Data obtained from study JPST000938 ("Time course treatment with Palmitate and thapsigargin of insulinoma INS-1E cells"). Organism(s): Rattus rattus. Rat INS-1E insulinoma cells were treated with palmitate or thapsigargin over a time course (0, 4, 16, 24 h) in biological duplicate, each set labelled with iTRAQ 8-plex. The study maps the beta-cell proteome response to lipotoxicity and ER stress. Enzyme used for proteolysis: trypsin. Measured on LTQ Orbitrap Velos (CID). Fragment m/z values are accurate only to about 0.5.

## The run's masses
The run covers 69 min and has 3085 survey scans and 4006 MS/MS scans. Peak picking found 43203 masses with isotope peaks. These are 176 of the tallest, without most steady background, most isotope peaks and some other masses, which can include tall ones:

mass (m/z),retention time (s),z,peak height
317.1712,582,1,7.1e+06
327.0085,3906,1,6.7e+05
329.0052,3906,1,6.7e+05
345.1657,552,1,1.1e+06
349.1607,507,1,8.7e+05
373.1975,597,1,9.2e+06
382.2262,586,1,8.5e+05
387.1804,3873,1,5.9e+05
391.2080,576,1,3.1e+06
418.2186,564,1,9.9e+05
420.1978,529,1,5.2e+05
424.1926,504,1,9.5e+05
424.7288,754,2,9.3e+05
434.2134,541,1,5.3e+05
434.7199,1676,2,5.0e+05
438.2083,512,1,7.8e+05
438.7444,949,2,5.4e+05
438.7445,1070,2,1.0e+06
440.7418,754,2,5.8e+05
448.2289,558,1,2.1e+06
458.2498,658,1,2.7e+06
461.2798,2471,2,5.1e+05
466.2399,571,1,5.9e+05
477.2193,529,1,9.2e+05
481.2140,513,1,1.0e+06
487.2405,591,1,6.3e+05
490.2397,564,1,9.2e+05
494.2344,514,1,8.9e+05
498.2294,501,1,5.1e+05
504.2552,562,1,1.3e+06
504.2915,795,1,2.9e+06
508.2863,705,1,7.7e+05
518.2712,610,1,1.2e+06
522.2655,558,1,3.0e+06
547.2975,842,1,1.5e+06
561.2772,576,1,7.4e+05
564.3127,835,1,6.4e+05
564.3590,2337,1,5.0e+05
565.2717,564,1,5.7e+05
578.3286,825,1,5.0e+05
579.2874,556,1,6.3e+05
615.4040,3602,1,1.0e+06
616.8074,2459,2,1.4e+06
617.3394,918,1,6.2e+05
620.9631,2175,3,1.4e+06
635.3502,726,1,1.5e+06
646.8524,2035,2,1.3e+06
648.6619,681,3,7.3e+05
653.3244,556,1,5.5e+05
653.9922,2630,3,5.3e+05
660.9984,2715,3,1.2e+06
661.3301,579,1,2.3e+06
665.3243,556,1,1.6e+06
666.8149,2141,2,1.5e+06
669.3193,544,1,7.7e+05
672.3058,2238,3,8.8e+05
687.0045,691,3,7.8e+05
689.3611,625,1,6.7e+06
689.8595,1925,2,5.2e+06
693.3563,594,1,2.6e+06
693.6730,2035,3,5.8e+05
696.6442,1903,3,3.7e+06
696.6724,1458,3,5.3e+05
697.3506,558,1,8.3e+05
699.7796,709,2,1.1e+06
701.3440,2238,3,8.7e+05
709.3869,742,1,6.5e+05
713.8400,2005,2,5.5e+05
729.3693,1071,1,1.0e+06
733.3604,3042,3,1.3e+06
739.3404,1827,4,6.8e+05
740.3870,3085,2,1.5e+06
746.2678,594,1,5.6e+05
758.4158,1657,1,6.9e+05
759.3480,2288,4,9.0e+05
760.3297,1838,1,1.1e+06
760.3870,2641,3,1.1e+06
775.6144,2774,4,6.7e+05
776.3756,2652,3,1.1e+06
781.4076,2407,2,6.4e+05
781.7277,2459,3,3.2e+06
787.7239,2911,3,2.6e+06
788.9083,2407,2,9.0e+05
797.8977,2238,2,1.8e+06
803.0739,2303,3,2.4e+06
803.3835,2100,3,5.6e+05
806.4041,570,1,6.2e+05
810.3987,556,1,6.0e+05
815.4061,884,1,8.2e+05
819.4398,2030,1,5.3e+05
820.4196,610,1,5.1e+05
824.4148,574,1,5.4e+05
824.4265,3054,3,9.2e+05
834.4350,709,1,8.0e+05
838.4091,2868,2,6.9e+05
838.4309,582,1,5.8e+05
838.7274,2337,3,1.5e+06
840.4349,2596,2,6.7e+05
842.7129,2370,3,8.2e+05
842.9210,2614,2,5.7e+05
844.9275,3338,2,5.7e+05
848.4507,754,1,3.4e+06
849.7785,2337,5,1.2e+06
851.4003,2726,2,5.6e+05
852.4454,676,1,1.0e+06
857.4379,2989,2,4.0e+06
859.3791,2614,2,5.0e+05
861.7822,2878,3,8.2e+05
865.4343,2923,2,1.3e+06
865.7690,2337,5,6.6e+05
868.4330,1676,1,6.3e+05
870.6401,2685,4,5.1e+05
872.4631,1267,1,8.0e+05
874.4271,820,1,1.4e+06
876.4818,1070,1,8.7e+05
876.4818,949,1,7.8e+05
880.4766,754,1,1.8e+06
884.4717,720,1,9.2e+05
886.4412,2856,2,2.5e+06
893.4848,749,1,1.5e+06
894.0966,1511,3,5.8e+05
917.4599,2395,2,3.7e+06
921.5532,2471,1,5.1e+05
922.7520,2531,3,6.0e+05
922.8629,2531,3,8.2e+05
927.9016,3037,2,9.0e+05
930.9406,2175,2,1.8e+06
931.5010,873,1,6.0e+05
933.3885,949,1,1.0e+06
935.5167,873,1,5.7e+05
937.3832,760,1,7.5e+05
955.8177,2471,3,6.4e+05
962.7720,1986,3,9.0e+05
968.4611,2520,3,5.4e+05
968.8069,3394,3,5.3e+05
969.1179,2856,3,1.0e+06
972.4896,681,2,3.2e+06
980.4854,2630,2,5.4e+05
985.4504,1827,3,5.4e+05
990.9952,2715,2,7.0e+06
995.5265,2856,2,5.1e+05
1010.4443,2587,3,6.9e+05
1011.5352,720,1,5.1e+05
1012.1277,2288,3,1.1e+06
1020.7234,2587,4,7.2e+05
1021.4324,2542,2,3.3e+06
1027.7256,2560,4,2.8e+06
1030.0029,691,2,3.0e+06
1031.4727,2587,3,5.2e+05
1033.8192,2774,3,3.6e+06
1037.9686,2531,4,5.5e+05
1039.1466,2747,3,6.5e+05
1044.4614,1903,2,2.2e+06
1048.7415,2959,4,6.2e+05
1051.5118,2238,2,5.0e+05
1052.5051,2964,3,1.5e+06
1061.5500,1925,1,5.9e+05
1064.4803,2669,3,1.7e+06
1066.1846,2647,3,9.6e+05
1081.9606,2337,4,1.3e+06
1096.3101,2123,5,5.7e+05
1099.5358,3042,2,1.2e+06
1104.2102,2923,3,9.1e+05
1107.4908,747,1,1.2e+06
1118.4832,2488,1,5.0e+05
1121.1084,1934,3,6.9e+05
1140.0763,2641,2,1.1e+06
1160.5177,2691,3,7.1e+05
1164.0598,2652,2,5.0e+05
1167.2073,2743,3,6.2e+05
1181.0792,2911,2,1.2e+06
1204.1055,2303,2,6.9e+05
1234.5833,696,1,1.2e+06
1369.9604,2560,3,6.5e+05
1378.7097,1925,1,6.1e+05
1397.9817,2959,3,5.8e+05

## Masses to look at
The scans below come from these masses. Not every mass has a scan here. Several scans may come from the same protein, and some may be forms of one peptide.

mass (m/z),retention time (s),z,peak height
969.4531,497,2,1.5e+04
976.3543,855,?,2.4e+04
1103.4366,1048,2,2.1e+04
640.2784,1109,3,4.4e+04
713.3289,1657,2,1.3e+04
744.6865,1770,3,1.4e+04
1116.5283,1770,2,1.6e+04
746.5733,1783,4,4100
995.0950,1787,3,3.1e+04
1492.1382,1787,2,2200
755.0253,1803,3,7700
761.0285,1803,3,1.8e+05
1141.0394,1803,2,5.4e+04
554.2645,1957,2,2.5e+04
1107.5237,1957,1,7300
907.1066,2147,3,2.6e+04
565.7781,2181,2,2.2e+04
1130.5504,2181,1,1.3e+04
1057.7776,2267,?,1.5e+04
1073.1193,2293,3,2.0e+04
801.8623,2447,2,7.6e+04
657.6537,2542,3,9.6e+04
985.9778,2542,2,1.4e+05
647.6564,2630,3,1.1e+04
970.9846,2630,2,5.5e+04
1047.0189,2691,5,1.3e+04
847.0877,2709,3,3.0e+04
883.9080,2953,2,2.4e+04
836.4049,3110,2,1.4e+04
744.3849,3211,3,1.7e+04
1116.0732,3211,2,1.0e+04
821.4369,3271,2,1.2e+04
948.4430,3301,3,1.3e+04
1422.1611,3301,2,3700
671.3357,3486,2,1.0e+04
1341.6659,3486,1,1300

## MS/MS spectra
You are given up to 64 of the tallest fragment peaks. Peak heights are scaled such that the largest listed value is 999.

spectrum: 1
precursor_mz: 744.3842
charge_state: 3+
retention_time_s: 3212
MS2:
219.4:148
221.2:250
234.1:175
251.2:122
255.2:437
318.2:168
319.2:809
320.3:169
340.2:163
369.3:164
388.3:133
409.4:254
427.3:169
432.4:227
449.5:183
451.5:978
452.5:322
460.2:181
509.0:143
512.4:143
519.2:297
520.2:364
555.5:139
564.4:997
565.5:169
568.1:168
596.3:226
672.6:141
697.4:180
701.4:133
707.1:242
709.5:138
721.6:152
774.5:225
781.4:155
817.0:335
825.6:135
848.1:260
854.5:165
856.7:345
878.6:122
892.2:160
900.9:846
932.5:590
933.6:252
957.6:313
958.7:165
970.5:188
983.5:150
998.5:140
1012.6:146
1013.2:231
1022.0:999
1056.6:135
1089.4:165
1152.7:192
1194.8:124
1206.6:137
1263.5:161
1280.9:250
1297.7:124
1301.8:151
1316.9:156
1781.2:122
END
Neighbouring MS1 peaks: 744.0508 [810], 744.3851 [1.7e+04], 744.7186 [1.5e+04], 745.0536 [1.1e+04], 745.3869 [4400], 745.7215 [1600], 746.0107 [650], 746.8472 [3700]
Leading candidate: [Acetyl]-M[Oxidation]ELSDANLQTLTEYLK[iTRAQ8plex] (prob. 99%)
Source protein: Exportin-2 (Cse1l, A0ABK0L107, Rattus norvegicus)
Explained peaks:
ion	m/z
b2	319.2
b3	432.4
y1	451.5
y1 M+1	452.5
b4	519.2
y2	564.4
y2 M+1	565.5
y9++	707.1
y3-H2O	709.5
b14-H2O++	825.6
y12-H2O++	848.1
y4	856.7
y13++	900.9
b8	932.5
b8 M+1	933.6
y5	957.6
y5 M+1	958.7
y15-H2O++	1012.6
y15++	1022.0

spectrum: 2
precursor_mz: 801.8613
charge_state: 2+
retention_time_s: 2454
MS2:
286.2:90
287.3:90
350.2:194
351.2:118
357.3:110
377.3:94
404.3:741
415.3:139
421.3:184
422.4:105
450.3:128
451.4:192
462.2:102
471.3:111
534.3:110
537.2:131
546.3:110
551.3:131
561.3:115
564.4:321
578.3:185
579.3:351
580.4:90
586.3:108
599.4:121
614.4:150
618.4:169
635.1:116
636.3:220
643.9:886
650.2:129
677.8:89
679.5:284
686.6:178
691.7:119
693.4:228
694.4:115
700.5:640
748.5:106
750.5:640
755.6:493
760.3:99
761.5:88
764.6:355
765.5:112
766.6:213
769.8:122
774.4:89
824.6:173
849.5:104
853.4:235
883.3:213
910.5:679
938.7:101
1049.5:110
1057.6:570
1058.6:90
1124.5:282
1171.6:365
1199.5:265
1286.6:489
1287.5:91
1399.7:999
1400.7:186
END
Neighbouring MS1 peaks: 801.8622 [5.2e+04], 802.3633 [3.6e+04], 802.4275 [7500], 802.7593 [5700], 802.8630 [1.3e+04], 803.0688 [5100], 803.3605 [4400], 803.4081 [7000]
Leading candidate: [iTRAQ8plex]-VC[Carbamidomethyl]DAC[Carbamidomethyl]FNDLQG (prob. 99%)
Source protein: Early endosome antigen 1 (Eea1, A0A8I6AIN6, Rattus norvegicus)
Explained peaks:
ion	m/z
b1	404.3
y4-NH3	415.3
y5	546.3
b2	564.4
b3	679.5
y6	693.4
y6 M+1	694.4
b4	750.5
y7	853.4
b5	910.5
b6	1057.6
b6 M+1	1058.6
b7	1171.6
y10	1199.5
b8	1286.6
b8 M+1	1287.5
b9	1399.7
b9 M+1	1400.7

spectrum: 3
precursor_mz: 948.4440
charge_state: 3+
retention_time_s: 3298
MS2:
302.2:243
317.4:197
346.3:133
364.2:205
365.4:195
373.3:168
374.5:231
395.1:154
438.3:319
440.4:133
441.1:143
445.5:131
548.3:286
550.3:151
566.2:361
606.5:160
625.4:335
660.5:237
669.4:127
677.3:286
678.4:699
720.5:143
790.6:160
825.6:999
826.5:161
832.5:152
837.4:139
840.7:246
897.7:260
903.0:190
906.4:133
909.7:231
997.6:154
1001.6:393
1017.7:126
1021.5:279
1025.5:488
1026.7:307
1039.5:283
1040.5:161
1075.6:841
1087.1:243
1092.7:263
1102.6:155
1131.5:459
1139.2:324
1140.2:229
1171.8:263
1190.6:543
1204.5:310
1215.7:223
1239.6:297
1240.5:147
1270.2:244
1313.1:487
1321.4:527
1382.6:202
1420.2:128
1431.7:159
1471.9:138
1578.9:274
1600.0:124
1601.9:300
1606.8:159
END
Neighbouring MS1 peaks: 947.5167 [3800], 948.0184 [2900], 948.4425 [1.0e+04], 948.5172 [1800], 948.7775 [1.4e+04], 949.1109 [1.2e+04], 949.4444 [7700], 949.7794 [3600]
Leading candidate: [Acetyl]-C[Carbamidomethyl]DFTEDQTAEFK[iTRAQ8plex]EAFQLFDR (prob. 99%)
Source protein: Myosin light polypeptide 6 (Myl6, Q64119, Rattus norvegicus)
Explained peaks:
ion	m/z
b4-H2O	548.3
y4	550.3
b4	566.2
y5-H2O	660.5
b5-H2O	677.3
y5	678.4
y6	825.6
y6 M+1	826.5
y12++	903.0
y14++	1017.7
b8-H2O	1021.5
y8	1025.5
y8 M+1	1026.7
b8	1039.5
b8 M+1	1040.5
y17++	1190.6
b17++	1204.5
b10	1239.6
b10 M+1	1240.5
y19++	1321.4

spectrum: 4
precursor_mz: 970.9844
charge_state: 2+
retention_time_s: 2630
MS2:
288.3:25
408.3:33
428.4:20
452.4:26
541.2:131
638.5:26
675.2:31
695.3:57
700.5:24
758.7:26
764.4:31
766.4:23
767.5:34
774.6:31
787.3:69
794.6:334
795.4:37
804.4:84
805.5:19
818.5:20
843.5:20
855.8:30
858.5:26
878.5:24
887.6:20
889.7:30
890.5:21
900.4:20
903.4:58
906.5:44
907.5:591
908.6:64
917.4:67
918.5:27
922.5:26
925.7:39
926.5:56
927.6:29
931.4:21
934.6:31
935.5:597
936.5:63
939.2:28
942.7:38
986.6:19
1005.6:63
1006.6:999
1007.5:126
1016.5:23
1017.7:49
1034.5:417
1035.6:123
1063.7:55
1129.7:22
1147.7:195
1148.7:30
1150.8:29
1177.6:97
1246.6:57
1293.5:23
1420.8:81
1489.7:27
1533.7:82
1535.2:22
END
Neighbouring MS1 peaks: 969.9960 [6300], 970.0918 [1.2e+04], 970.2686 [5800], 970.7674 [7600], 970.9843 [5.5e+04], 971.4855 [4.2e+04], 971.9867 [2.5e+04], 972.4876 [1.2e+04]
Leading candidate: [iTRAQ8plex]-M[Oxidation]NEVIVGNDQLM[Oxidation]EI (prob. 99%)
Source protein: Translation initiation factor eIF2B subunit gamma (Eif2b3, P70541, Rattus norvegicus)
Explained peaks:
ion	m/z
y3	408.3
b1	452.4
b3	695.3
y6	764.4
a4	766.4
b4	794.6
b4 M+1	795.4
y7	878.5
b5-H2O	889.7
b5	907.5
b5 M+1	908.6
y8-H2O	917.4
y8	935.5
y8 M+1	936.5
b6	1006.6
b6 M+1	1007.5
y9-H2O	1016.5
y9	1034.5
y9 M+1	1035.6
b7	1063.7
y10-H2O	1129.7
y10	1147.7
y10 M+1	1148.7
b8	1177.6
y11	1246.6
b10	1420.8
y13	1489.7
b11	1533.7

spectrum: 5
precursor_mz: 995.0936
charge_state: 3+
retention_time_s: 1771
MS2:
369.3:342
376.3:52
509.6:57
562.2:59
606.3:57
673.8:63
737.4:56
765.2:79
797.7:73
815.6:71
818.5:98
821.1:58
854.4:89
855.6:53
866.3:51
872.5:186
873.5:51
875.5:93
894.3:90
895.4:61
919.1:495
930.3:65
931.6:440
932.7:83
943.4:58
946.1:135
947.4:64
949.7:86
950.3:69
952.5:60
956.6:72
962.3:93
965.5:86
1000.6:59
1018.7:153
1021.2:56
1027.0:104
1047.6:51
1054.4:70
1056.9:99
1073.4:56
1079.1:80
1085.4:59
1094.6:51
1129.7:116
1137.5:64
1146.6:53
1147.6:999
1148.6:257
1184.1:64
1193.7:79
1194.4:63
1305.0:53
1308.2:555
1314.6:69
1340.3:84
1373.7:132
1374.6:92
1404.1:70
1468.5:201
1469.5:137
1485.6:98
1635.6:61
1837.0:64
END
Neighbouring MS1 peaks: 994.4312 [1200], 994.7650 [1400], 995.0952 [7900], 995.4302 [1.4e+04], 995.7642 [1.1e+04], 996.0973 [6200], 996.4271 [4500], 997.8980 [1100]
Leading candidate: [iTRAQ8plex]-AGEQQLSEPEDM[Oxidation]EM[Oxidation]EAGDTDDPPR (prob. 99%)
Source protein: Ubiquitin carboxyl-terminal hydrolase 7 (Usp7, Q4VSI4, Rattus norvegicus)
Explained peaks:
ion	m/z
y3	369.3
b1	376.3
b3	562.2
b5 or b12++	818.5
y8-H2O	854.4
y8	872.5
y8 M+1	873.5
y16++	919.1
b6	931.6
b6 M+1	932.7
y9	943.4
b14-H2O++	947.4
b14++	956.6
b7-H2O	1000.6
b7	1018.7
b15++	1021.2
y18++	1027.0
b16-H2O++	1047.6
y10-H2O	1054.4
b16++	1056.9
b8-H2O	1129.7
b8 or y20++	1147.6
b19-H2O++	1184.1
b21++	1308.2
b10	1373.7
b10 M+1	1374.6

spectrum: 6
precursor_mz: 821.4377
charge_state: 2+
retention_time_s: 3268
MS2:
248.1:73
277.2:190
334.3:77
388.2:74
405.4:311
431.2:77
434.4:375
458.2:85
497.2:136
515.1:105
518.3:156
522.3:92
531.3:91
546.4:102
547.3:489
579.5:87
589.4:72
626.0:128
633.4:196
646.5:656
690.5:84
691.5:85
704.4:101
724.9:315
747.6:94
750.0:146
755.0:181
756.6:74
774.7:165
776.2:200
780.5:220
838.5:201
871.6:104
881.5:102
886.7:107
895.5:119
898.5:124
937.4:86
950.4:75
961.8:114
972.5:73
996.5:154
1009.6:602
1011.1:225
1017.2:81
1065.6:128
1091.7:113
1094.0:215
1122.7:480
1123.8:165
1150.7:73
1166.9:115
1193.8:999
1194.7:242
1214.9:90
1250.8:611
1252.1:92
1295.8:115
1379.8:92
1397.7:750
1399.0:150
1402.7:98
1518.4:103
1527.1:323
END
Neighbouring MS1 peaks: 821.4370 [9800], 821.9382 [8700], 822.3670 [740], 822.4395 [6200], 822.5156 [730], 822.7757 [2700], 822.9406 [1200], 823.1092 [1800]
Leading candidate: [iTRAQ8plex]-EIVTN[Deamidated]FLAGFEP (prob. 98%)
Source protein: ATP synthase F(1) complex subunit alpha, mitochondrial (Atp5f1a, P15999, Rattus norvegicus)
Explained peaks:
ion	m/z
y4-H2O	431.2
b1	434.4
b2	547.3
y6	633.4
b3	646.5
b4	747.6
y7	780.5
y8	895.5
y9	996.5
b6	1009.6
b7	1122.7
b7 M+1	1123.8
b8	1193.8
b8 M+1	1194.7
b9	1250.8
b10-H2O	1379.8
b10	1397.7
b11	1527.1

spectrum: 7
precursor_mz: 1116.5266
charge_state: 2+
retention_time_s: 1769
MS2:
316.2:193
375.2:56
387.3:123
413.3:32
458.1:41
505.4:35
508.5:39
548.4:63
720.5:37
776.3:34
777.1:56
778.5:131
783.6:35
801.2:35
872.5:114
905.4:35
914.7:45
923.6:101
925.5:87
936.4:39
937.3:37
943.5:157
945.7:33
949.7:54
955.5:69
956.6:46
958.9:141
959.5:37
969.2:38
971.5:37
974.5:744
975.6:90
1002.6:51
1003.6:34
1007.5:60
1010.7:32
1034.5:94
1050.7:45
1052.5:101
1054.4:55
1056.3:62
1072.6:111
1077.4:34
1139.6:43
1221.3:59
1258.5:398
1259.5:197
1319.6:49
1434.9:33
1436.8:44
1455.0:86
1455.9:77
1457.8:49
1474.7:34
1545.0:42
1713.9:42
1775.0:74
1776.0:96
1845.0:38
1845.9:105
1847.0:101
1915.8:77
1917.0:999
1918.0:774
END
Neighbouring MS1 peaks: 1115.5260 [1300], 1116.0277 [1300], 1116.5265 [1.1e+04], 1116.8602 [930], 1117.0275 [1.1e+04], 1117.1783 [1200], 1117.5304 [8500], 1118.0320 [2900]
Leading candidate: [iTRAQ8plex]-EAGSEPVPEQESTEAAPAE (prob. 90%)
Source protein: Pre-mRNA 3'-end-processing factor FIP1 (Fip1l1, Q5U317, Rattus norvegicus)
Explained peaks:
ion	m/z
y3	316.2
y4	387.3
b2	505.4
b5	778.5
b7	974.5
b7 M+1	975.6
y12	1258.5
y12 M+1	1259.5
y14-H2O	1436.8
b11	1457.8
b14	1775.0
b14 M+1	1776.0
b15	1845.9
b15 M+1	1847.0
b16	1917.0
b16 M+1	1918.0

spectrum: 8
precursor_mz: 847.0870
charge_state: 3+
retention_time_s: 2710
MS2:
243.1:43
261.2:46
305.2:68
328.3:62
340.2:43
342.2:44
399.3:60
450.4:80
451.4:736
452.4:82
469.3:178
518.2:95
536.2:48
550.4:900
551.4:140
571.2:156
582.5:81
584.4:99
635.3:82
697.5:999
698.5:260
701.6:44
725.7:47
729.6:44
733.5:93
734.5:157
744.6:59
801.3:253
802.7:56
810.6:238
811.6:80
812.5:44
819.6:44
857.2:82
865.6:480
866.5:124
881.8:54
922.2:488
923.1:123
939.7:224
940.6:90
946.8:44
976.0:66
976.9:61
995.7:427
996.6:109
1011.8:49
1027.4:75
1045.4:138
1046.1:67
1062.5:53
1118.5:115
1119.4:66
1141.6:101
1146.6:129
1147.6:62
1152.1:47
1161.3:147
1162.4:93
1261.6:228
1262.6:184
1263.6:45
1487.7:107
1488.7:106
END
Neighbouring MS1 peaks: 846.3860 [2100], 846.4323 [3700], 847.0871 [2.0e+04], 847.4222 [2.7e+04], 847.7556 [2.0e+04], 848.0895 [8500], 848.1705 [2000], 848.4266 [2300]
Leading candidate: [Acetyl]-TDSATANGDDRDPEIELFVK[iTRAQ8plex] (prob. 99%)
Source protein: Chloride intracellular channel protein 5 (Clic5, Q9EPT8, Rattus norvegicus)
Explained peaks:
ion	m/z
b3-H2O	328.3
b4-H2O	399.3
y1	451.4
y1 M+1	452.4
b5	518.2
y2	550.4
y2 M+1	551.4
y3	697.5
y3 M+1	698.5
b14++	744.6
b15++	801.3
y4	810.6
y4 M+1	811.6
b16++	865.6
b17++	922.2
y5	939.7
y5 M+1	940.6
y14++	976.0
b18++	995.7
y15++	1011.8
b19++	1045.4
b11	1146.6
b11 M+1	1147.6
b12	1261.6
b12 M+1	1262.6
b14	1487.7
b14 M+1	1488.7

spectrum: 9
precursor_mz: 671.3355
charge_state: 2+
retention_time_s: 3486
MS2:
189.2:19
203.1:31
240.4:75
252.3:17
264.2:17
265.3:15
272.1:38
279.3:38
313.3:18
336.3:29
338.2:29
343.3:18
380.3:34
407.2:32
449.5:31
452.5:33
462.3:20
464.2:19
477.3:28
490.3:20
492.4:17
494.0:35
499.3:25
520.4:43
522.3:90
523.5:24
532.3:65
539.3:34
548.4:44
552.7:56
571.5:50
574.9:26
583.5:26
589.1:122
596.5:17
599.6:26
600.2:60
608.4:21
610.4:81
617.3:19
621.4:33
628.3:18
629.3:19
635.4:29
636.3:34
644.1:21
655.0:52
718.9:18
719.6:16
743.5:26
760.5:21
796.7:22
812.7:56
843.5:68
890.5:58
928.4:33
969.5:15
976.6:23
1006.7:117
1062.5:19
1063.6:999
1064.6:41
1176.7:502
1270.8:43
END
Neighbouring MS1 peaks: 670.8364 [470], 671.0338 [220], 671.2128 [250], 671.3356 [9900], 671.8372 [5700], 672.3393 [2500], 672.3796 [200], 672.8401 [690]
Leading candidate: [iTRAQ8plex]-FFEDYGLF (prob. 99%)
Source protein: Heat shock protein 75 kDa, mitochondrial (Trap1, Q5XHZ0, Rattus norvegicus)
Explained peaks:
ion	m/z
y2	279.3
y3	336.3
b1	452.5
y4	499.3
a2	571.5
b2	599.6
y6	743.5
b4	843.5
y7	890.5
b5	1006.7
b6	1063.6
b6 M+1	1064.6
b7	1176.7

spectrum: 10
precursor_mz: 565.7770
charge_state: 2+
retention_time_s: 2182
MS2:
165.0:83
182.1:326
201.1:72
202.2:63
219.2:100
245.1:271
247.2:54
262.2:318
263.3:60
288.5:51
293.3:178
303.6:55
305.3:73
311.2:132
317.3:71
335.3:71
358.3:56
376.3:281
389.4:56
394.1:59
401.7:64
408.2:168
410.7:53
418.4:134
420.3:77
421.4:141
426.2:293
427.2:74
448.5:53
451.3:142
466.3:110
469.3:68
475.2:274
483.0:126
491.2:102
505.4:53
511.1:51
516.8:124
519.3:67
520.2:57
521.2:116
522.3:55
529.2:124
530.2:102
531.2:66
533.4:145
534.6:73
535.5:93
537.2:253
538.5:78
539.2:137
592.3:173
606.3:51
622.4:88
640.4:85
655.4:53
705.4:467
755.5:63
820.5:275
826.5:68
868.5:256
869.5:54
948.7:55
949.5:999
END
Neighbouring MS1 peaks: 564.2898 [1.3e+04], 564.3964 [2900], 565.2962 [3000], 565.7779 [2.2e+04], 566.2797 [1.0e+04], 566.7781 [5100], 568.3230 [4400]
Leading candidate: [iTRAQ8plex]-ADTLDEY (prob. 99%)
Source protein: U6 snRNA-associated Sm-like protein LSm1 (Lsm1, A0ABK0LWE5, Rattus norvegicus)
Explained peaks:
ion	m/z
y1-NH3	165.0
y1	182.1
y2	311.2
b1	376.3
y3-H2O	408.2
y3	426.2
y3 M+1	427.2
b2	491.2
y4-H2O	521.2
y4-H2O M+1	522.3
y4	539.2
b3	592.3
y5	640.4
b4	705.4
y6	755.5
b5	820.5
b6	949.5

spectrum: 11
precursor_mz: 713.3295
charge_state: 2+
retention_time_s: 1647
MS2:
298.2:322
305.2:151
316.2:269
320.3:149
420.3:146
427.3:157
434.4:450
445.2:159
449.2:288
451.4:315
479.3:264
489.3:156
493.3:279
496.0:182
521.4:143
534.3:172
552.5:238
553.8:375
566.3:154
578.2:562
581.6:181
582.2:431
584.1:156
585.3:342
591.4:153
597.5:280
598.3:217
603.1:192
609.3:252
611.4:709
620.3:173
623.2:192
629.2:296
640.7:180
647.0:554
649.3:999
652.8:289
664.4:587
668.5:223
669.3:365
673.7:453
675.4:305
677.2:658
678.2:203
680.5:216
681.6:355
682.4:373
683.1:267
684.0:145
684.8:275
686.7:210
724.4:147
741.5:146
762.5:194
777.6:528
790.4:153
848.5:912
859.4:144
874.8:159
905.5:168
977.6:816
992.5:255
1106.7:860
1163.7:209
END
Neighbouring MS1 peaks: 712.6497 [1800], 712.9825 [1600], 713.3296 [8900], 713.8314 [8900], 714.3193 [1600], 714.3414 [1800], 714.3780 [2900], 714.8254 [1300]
Leading candidate: [iTRAQ8plex]-ETELAEEGED (prob. 99%)
Source protein: Erythrocyte membrane protein band 4.1-like 2 (Epb41l2, A0ABK0LQ45, Rattus norvegicus)
Explained peaks:
ion	m/z
y3	320.3
b1	434.4
y4	449.2
y5	578.2
y6	649.3
b3	664.4
y7	762.5
b4	777.6
b5	848.5
b6	977.6
y9	992.5
b7	1106.7
b8	1163.7

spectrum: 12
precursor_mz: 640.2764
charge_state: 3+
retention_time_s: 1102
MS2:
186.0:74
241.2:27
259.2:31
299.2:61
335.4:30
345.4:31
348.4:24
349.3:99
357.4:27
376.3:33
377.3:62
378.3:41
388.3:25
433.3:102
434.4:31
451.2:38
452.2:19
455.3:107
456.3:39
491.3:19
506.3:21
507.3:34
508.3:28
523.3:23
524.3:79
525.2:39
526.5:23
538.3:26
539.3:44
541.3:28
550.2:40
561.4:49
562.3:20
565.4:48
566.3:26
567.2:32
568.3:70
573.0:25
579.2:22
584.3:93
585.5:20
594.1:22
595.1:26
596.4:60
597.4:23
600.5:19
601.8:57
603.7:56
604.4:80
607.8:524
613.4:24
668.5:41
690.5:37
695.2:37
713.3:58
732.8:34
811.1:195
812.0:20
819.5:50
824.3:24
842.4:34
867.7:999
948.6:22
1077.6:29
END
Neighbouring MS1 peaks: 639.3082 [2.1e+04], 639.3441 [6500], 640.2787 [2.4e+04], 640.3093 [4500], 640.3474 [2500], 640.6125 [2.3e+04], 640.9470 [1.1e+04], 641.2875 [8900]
Leading candidate: no reliable match

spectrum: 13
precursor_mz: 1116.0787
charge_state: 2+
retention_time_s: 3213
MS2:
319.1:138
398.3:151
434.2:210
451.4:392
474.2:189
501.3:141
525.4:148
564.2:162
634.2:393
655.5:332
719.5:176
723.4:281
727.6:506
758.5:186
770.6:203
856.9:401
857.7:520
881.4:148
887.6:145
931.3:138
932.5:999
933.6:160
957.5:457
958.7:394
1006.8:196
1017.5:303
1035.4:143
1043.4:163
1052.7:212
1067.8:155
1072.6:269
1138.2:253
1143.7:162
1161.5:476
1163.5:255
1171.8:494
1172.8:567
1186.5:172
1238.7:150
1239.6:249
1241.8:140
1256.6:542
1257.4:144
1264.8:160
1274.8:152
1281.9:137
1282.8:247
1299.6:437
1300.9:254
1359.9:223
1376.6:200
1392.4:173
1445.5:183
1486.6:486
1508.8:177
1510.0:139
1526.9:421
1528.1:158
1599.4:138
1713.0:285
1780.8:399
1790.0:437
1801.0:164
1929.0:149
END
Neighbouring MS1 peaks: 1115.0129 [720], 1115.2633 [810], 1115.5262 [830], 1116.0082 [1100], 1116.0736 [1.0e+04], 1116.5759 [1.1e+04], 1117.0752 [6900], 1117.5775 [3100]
Same neutral mass as scan 1, in a different charge state and at about the same time. Shared peaks include that scan's b2, b8, y1, y2 and y5.
Leading candidate: [Acetyl]-M[Oxidation]ELSDANLQTLTEYLK[iTRAQ8plex] (prob. 99%)
Source protein: Exportin-2 (Cse1l, A0ABK0L107, Rattus norvegicus)
Explained peaks:
ion	m/z
b2	319.1
y1-NH3	434.2
y1	451.4
b4-H2O	501.3
y2	564.2
b5	634.2
y3	727.6
y12++	856.9
b8	932.5
b8 M+1	933.6
y5	957.5
b9-NH3	1043.4
y6-H2O	1052.7
b10	1161.5
y7	1171.8
b11-H2O	1256.6
b11	1274.8
y8-NH3	1282.8
y8	1299.6
b13-H2O	1486.6
y10	1526.9
y10 M+1	1528.1
y12	1713.0
b15	1780.8

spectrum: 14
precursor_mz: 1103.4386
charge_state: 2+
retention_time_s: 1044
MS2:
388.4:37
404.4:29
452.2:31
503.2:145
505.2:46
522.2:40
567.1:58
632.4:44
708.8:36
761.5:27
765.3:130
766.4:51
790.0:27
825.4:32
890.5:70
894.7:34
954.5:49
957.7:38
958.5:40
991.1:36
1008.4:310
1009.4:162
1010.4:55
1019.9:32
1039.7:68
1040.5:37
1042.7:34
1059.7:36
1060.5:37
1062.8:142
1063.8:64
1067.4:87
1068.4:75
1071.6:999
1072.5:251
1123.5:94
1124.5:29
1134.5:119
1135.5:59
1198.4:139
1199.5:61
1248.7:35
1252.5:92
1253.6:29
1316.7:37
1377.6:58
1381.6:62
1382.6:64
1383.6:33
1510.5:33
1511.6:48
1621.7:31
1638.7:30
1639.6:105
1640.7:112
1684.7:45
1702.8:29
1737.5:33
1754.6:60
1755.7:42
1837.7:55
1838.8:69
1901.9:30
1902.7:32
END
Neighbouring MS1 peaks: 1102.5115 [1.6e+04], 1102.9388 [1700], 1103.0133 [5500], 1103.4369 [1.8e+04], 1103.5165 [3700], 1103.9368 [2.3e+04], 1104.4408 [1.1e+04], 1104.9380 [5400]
Leading candidate: [iTRAQ8plex]-M[Oxidation]DEEEEDNEGGEW[Dioxidation]ER (prob. 90%)
Source protein: Eukaryotic translation initiation factor 3 subunit C (Eif3c, B5DFC8, Rattus norvegicus)
Explained peaks:
ion	m/z
b1	452.2
y3-NH3	505.2
y3	522.2
y6	765.3
y6 M+1	766.4
b4	825.4
b5	954.5
y8	1008.4
y8 M+1	1009.4
y9	1123.5
y9 M+1	1124.5
b7	1198.4
b7 M+1	1199.5
y10	1252.5
y10 M+1	1253.6
y11	1381.6
y11 M+1	1382.6
y12	1510.5
y13-H2O	1621.7
y13	1639.6
y13 M+1	1640.7
b12	1684.7
y14	1754.6
y14 M+1	1755.7
b13	1902.7

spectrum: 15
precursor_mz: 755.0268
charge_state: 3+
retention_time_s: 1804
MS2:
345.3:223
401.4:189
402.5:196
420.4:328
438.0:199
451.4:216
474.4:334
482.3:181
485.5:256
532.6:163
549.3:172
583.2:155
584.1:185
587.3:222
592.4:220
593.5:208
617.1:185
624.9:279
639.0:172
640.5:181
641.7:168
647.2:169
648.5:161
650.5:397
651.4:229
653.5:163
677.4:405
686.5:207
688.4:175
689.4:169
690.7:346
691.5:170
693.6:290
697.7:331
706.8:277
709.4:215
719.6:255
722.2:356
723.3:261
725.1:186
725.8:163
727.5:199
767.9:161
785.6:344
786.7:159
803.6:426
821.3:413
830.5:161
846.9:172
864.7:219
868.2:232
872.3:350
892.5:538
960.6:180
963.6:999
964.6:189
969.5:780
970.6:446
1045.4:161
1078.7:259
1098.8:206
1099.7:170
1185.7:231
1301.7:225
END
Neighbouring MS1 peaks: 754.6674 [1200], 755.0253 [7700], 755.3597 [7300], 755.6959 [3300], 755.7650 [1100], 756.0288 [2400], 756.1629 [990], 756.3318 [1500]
Leading candidate: [iTRAQ8plex]-DEQGSAADSED[Dehydrated]SPTIEAVR (prob. 60%); or [iTRAQ8plex]-DEQGSAADSE[Dehydrated]DSPTIEAVR (prob. 15%); or [iTRAQ8plex]-DEQGSAADS[Dehydrated]EDSPTIEAVR (prob. 5%)
Too few site-determining ions to place the modification firmly.
Source protein: Delta-aminolevulinic acid dehydratase (Alad, P06214, Rattus norvegicus)
Explained peaks, taking the likeliest candidate:
ion	m/z
y3	345.3
b1	420.4
y4	474.4
y9++	485.5
b2	549.3
b9++	583.2
y5	587.3
b10-H2O++	639.0
b3	677.4
y13++	686.5
y6	688.4
y14++	722.2
y7	785.6
y7 M+1	786.7
b5	821.3
y8	872.3
b6	892.5
b7	963.6
b7 M+1	964.6
y9	969.5
y9 M+1	970.6
b18++	1045.4
b8	1078.7
y10	1098.8
y10 M+1	1099.7
y11	1185.7

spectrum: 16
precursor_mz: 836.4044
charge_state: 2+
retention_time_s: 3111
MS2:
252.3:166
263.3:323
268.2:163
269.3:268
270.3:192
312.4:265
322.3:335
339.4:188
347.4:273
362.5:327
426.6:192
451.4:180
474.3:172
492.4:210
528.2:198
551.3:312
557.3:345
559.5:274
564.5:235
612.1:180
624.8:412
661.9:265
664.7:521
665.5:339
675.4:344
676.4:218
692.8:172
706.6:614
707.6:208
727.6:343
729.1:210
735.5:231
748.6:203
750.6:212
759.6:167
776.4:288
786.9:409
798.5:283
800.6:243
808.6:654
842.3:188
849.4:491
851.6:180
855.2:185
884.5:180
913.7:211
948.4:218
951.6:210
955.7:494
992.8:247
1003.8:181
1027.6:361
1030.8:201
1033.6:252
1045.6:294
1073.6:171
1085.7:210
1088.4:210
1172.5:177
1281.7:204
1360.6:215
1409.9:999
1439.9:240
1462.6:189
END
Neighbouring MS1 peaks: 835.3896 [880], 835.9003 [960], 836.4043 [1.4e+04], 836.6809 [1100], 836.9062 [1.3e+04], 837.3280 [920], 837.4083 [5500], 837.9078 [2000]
Leading candidate: none found

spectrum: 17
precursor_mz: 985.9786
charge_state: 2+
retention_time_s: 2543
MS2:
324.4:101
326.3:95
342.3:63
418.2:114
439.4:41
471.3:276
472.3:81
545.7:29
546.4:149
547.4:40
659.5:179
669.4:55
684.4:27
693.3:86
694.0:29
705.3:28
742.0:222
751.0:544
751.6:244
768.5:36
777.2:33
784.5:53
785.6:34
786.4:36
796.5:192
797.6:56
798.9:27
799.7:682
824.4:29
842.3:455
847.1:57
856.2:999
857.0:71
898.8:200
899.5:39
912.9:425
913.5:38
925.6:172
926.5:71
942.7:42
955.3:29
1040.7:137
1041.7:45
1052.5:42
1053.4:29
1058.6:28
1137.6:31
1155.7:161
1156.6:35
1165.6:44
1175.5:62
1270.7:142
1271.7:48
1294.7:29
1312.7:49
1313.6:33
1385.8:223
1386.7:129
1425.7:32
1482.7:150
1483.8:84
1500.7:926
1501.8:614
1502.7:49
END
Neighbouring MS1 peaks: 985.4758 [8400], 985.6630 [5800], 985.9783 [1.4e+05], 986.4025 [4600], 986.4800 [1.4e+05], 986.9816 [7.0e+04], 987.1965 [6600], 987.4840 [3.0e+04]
Leading candidate: [iTRAQ8plex]-LQLHEDDDDDPLIE (prob. 99%)
Source protein: bis(5'-adenosyl)-triphosphatase (Enpp4, A0ABK0LW61, Rattus norvegicus)
Explained peaks:
ion	m/z
b1	418.2
y4	471.3
y4 M+1	472.3
b2	546.4
b2 M+1	547.4
b3	659.5
b9++	693.3
b10-H2O++	742.0
b10++	751.0
b4	796.5
b4 M+1	797.6
b11++	799.7
b12++	856.2
b13++	912.9
y8-H2O	913.5
b5	925.6
b5 M+1	926.5
b6	1040.7
b6 M+1	1041.7
b7-H2O	1137.6
b7	1155.7
b7 M+1	1156.6
y10	1175.5
b8	1270.7
b8 M+1	1271.7
y11-H2O	1294.7
y11	1312.7
y11 M+1	1313.6
b9	1385.8
b9 M+1	1386.7
y12	1425.7
b10-H2O	1482.7
b10-H2O M+1	1483.8
b10	1500.7
b10 M+1	1501.8

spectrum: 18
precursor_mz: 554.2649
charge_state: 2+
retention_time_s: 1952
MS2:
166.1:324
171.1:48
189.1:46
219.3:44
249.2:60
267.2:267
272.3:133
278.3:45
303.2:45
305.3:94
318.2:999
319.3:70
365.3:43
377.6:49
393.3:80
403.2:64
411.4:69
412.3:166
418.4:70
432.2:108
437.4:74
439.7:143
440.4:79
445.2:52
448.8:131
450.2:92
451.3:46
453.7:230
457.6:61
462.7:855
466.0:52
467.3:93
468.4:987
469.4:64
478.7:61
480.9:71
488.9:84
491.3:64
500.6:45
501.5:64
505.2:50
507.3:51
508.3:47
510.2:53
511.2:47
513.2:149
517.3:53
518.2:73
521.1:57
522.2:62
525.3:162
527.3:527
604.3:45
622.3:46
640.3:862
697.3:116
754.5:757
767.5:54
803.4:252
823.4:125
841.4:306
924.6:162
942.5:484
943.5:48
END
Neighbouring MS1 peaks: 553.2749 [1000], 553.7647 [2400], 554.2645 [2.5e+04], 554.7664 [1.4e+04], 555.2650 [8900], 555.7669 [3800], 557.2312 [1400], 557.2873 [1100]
Leading candidate: [iTRAQ8plex]-YGDGGSTF (prob. 99%)
Source protein: Heterogeneous nuclear ribonucleoprotein H (Hnrnph1, Q8VHV7, Rattus norvegicus)
Explained peaks:
ion	m/z
y1	166.1
y2-H2O	249.2
y2	267.2
y4-H2O	393.3
a1	440.4
y5-H2O	450.2
y5 or b1	468.4
b2-H2O	507.3
b2	525.3
y7 or b3	640.3
b4	697.3
b5	754.5
b6-H2O	823.4
b6	841.4
b7-H2O	924.6
b7	942.5
b7 M+1	943.5

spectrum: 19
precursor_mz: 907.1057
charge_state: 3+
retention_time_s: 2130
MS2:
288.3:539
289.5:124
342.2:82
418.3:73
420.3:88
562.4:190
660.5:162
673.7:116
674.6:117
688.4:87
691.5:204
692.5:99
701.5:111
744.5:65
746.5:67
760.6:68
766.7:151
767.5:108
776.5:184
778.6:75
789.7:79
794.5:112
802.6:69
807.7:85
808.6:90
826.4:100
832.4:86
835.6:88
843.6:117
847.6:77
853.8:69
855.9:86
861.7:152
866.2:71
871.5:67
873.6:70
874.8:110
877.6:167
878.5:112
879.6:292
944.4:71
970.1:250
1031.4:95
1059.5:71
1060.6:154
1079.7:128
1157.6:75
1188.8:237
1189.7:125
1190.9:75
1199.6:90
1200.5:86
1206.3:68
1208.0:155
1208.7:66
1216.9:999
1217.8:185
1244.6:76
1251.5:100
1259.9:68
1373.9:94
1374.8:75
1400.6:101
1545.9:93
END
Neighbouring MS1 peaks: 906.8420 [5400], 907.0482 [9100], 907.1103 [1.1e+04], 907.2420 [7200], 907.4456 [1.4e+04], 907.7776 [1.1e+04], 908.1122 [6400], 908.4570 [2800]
Leading candidate: [Acetyl]-SK[iTRAQ8plex]PEDLGDANGDADRGDLSGDLR (prob. 99%)
Source protein: Acyl-coenzyme A thioesterase 8 (Acot8, Q8VHK0, Rattus norvegicus)
Explained peaks:
ion	m/z
y2	288.3
b2	562.4
y6	660.5
y13++	673.7
a4	760.6
y15++	766.7
y8	832.4
b15++	944.4
y20++	1031.4
y21++	1079.7
y11-NH3	1157.6
b8	1188.8
b8 M+1	1189.7
b21++	1216.9
b9	1259.9
b10	1373.9
b10 M+1	1374.8
b12	1545.9

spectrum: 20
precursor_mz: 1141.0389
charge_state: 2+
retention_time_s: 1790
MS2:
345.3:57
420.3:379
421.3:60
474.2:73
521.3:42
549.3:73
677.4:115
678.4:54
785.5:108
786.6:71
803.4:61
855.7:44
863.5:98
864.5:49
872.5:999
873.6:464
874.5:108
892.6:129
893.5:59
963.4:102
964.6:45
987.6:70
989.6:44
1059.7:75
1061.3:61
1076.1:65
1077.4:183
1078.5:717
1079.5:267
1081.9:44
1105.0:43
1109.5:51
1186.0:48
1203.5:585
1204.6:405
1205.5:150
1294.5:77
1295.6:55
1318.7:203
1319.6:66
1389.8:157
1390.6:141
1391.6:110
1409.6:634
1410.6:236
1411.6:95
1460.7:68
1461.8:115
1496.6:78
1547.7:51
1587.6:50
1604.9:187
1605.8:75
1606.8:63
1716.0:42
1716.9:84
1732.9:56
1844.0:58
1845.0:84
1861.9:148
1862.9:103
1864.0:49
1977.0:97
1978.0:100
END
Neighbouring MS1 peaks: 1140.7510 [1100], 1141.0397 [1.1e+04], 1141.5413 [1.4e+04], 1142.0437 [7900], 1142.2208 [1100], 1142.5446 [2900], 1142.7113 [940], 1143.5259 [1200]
Leading candidate: [iTRAQ8plex]-DEQGSAADSEDSPTIEAVR (prob. 99%)
Source protein: Delta-aminolevulinic acid dehydratase (Alad, P06214, Rattus norvegicus)
Explained peaks:
ion	m/z
y3	345.3
b1	420.3
b1 M+1	421.3
y4	474.2
a2	521.3
b2	549.3
b3	677.4
b3 M+1	678.4
y7	785.5
y7 M+1	786.6
b5-H2O	803.4
y8	872.5
y8 M+1	873.6
b6	892.6
b6 M+1	893.5
b7	963.4
b7 M+1	964.6
y9	987.6
b8	1078.5
b8 M+1	1079.5
y11	1203.5
y11 M+1	1204.6
b10	1294.5
b10 M+1	1295.6
y12	1318.7
y12 M+1	1319.6
y13	1389.8
b11	1409.6
b11 M+1	1410.6
y14	1460.7
b12	1496.6
y15	1547.7
y16	1604.9
y16 M+1	1605.8
y17	1732.9
y18-H2O	1844.0
y18	1861.9
y18 M+1	1862.9

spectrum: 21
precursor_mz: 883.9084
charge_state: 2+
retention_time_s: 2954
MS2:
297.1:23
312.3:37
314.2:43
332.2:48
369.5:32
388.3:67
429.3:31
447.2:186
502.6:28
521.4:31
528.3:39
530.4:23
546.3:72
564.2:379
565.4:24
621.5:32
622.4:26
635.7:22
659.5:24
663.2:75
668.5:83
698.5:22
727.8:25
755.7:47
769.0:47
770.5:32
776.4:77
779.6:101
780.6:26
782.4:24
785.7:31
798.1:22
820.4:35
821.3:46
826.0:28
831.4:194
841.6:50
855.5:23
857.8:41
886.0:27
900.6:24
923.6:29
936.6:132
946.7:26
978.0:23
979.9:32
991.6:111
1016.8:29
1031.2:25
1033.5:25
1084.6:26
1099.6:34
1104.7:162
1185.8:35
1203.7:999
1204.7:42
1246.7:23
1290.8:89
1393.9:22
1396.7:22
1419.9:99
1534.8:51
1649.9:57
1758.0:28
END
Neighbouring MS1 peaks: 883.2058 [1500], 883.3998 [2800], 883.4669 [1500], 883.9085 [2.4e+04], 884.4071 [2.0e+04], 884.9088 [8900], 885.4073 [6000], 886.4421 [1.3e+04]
Leading candidate: [iTRAQ8plex]-TDFYC[Carbamidomethyl]LVSEDDV (prob. 99%)
Source protein: Single Ig IL-1-related receptor (Sigirr, Q4V892, Rattus norvegicus)
Explained peaks:
ion	m/z
b2	521.4
y5-H2O	546.3
y5	564.2
y5 M+1	565.4
b3	668.5
y7	776.4
b4	831.4
y8	936.6
b5	991.6
y9	1099.6
b6	1104.7
b7-H2O	1185.8
b7	1203.7
b7 M+1	1204.7
y10	1246.7
b8	1290.8
b9	1419.9
b10	1534.8
b11	1649.9

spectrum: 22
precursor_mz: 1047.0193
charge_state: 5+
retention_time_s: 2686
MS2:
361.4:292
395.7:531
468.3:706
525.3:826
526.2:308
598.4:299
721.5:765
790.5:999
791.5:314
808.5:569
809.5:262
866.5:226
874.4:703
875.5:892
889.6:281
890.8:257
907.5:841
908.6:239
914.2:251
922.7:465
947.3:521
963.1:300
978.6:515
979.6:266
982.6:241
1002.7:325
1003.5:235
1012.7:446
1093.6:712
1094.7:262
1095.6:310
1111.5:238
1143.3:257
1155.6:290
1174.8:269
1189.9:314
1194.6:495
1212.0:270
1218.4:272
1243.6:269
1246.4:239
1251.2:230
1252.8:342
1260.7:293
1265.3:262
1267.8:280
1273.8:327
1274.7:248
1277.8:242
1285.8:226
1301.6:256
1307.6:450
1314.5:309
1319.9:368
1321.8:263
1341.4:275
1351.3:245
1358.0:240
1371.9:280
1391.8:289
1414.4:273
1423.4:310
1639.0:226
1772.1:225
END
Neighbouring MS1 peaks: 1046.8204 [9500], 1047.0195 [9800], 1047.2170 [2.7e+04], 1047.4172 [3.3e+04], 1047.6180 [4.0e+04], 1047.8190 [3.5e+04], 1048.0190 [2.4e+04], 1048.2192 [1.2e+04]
Leading candidate: [iTRAQ8plex]-LDFILMGLTDSK[iTRAQ8plex]EVQLVLSVLFLLIYM[Oxidation]LTVLGNVGMILIIR (prob. 35%)
Explained peaks:
ion	m/z
y22++	1260.7

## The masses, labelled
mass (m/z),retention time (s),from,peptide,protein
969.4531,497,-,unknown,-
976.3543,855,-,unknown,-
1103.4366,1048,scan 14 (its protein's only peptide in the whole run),[iTRAQ8plex]-M[Oxidation]DEEEEDNEGGEW[Dioxidation]ER,Eif3c (rests on one peptide)
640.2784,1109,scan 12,unknown,-
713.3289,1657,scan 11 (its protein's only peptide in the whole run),[iTRAQ8plex]-ETELAEEGED,Epb41l2 (rests on one peptide)
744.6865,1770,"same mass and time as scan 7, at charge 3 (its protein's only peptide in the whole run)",[iTRAQ8plex]-EAGSEPVPEQESTEAAPAE,Fip1l1 (rests on one peptide)
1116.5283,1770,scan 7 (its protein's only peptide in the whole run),[iTRAQ8plex]-EAGSEPVPEQESTEAAPAE,Fip1l1 (rests on one peptide)
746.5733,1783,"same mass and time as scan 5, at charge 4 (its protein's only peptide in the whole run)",[iTRAQ8plex]-AGEQQLSEPEDM[Oxidation]EM[Oxidation]EAGDTDDPPR,Usp7 (rests on one peptide)
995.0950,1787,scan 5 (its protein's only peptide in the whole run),[iTRAQ8plex]-AGEQQLSEPEDM[Oxidation]EM[Oxidation]EAGDTDDPPR,Usp7 (rests on one peptide)
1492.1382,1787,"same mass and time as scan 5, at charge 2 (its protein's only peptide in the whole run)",[iTRAQ8plex]-AGEQQLSEPEDM[Oxidation]EM[Oxidation]EAGDTDDPPR,Usp7 (rests on one peptide)
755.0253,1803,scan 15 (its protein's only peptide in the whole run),[iTRAQ8plex]-DEQGSAADSED[Dehydrated]SPTIEAVR (site uncertain),Alad (rests on one peptide)
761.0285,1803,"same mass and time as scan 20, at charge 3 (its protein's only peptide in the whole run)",[iTRAQ8plex]-DEQGSAADSEDSPTIEAVR,Alad (rests on one peptide)
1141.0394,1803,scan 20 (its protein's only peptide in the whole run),[iTRAQ8plex]-DEQGSAADSEDSPTIEAVR,Alad (rests on one peptide)
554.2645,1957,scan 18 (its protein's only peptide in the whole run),[iTRAQ8plex]-YGDGGSTF,Hnrnph1 (rests on one peptide)
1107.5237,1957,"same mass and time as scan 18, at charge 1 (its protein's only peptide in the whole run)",[iTRAQ8plex]-YGDGGSTF,Hnrnph1 (rests on one peptide)
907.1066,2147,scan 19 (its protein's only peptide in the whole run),[Acetyl]-SK[iTRAQ8plex]PEDLGDANGDADRGDLSGDLR,Acot8 (rests on one peptide)
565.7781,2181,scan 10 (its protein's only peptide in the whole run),[iTRAQ8plex]-ADTLDEY,Lsm1 (rests on one peptide)
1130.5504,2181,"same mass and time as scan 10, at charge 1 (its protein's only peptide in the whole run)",[iTRAQ8plex]-ADTLDEY,Lsm1 (rests on one peptide)
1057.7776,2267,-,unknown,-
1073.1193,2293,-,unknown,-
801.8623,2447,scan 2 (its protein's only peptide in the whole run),[iTRAQ8plex]-VC[Carbamidomethyl]DAC[Carbamidomethyl]FNDLQG,Eea1 (rests on one peptide)
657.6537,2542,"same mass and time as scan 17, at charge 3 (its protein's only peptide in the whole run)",[iTRAQ8plex]-LQLHEDDDDDPLIE,Enpp4 (rests on one peptide)
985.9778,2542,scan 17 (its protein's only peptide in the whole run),[iTRAQ8plex]-LQLHEDDDDDPLIE,Enpp4 (rests on one peptide)
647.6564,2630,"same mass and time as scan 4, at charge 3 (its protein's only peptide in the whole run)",[iTRAQ8plex]-M[Oxidation]NEVIVGNDQLM[Oxidation]EI,Eif2b3 (rests on one peptide)
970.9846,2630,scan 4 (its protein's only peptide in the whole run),[iTRAQ8plex]-M[Oxidation]NEVIVGNDQLM[Oxidation]EI,Eif2b3 (rests on one peptide)
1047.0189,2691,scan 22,[iTRAQ8plex]-LDFILMGLTDSK[iTRAQ8plex]EVQLVLSVLFLLIYM[Oxidation]LTVLGNVGMILIIR (only a guess),-
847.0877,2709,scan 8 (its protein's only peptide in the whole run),[Acetyl]-TDSATANGDDRDPEIELFVK[iTRAQ8plex],Clic5 (rests on one peptide)
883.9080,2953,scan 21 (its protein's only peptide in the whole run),[iTRAQ8plex]-TDFYC[Carbamidomethyl]LVSEDDV,Sigirr (rests on one peptide)
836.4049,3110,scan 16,unknown,-
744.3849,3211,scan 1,[Acetyl]-M[Oxidation]ELSDANLQTLTEYLK[iTRAQ8plex],Cse1l
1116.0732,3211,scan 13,[Acetyl]-M[Oxidation]ELSDANLQTLTEYLK[iTRAQ8plex],Cse1l
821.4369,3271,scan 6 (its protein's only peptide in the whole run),[iTRAQ8plex]-EIVTN[Deamidated]FLAGFEP,Atp5f1a (rests on one peptide)
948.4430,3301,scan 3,[Acetyl]-C[Carbamidomethyl]DFTEDQTAEFK[iTRAQ8plex]EAFQLFDR,Myl6
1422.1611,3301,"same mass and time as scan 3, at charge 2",[Acetyl]-C[Carbamidomethyl]DFTEDQTAEFK[iTRAQ8plex]EAFQLFDR,Myl6
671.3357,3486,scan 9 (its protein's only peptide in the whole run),[iTRAQ8plex]-FFEDYGLF,Trap1 (rests on one peptide)
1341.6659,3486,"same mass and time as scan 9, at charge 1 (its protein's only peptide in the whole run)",[iTRAQ8plex]-FFEDYGLF,Trap1 (rests on one peptide)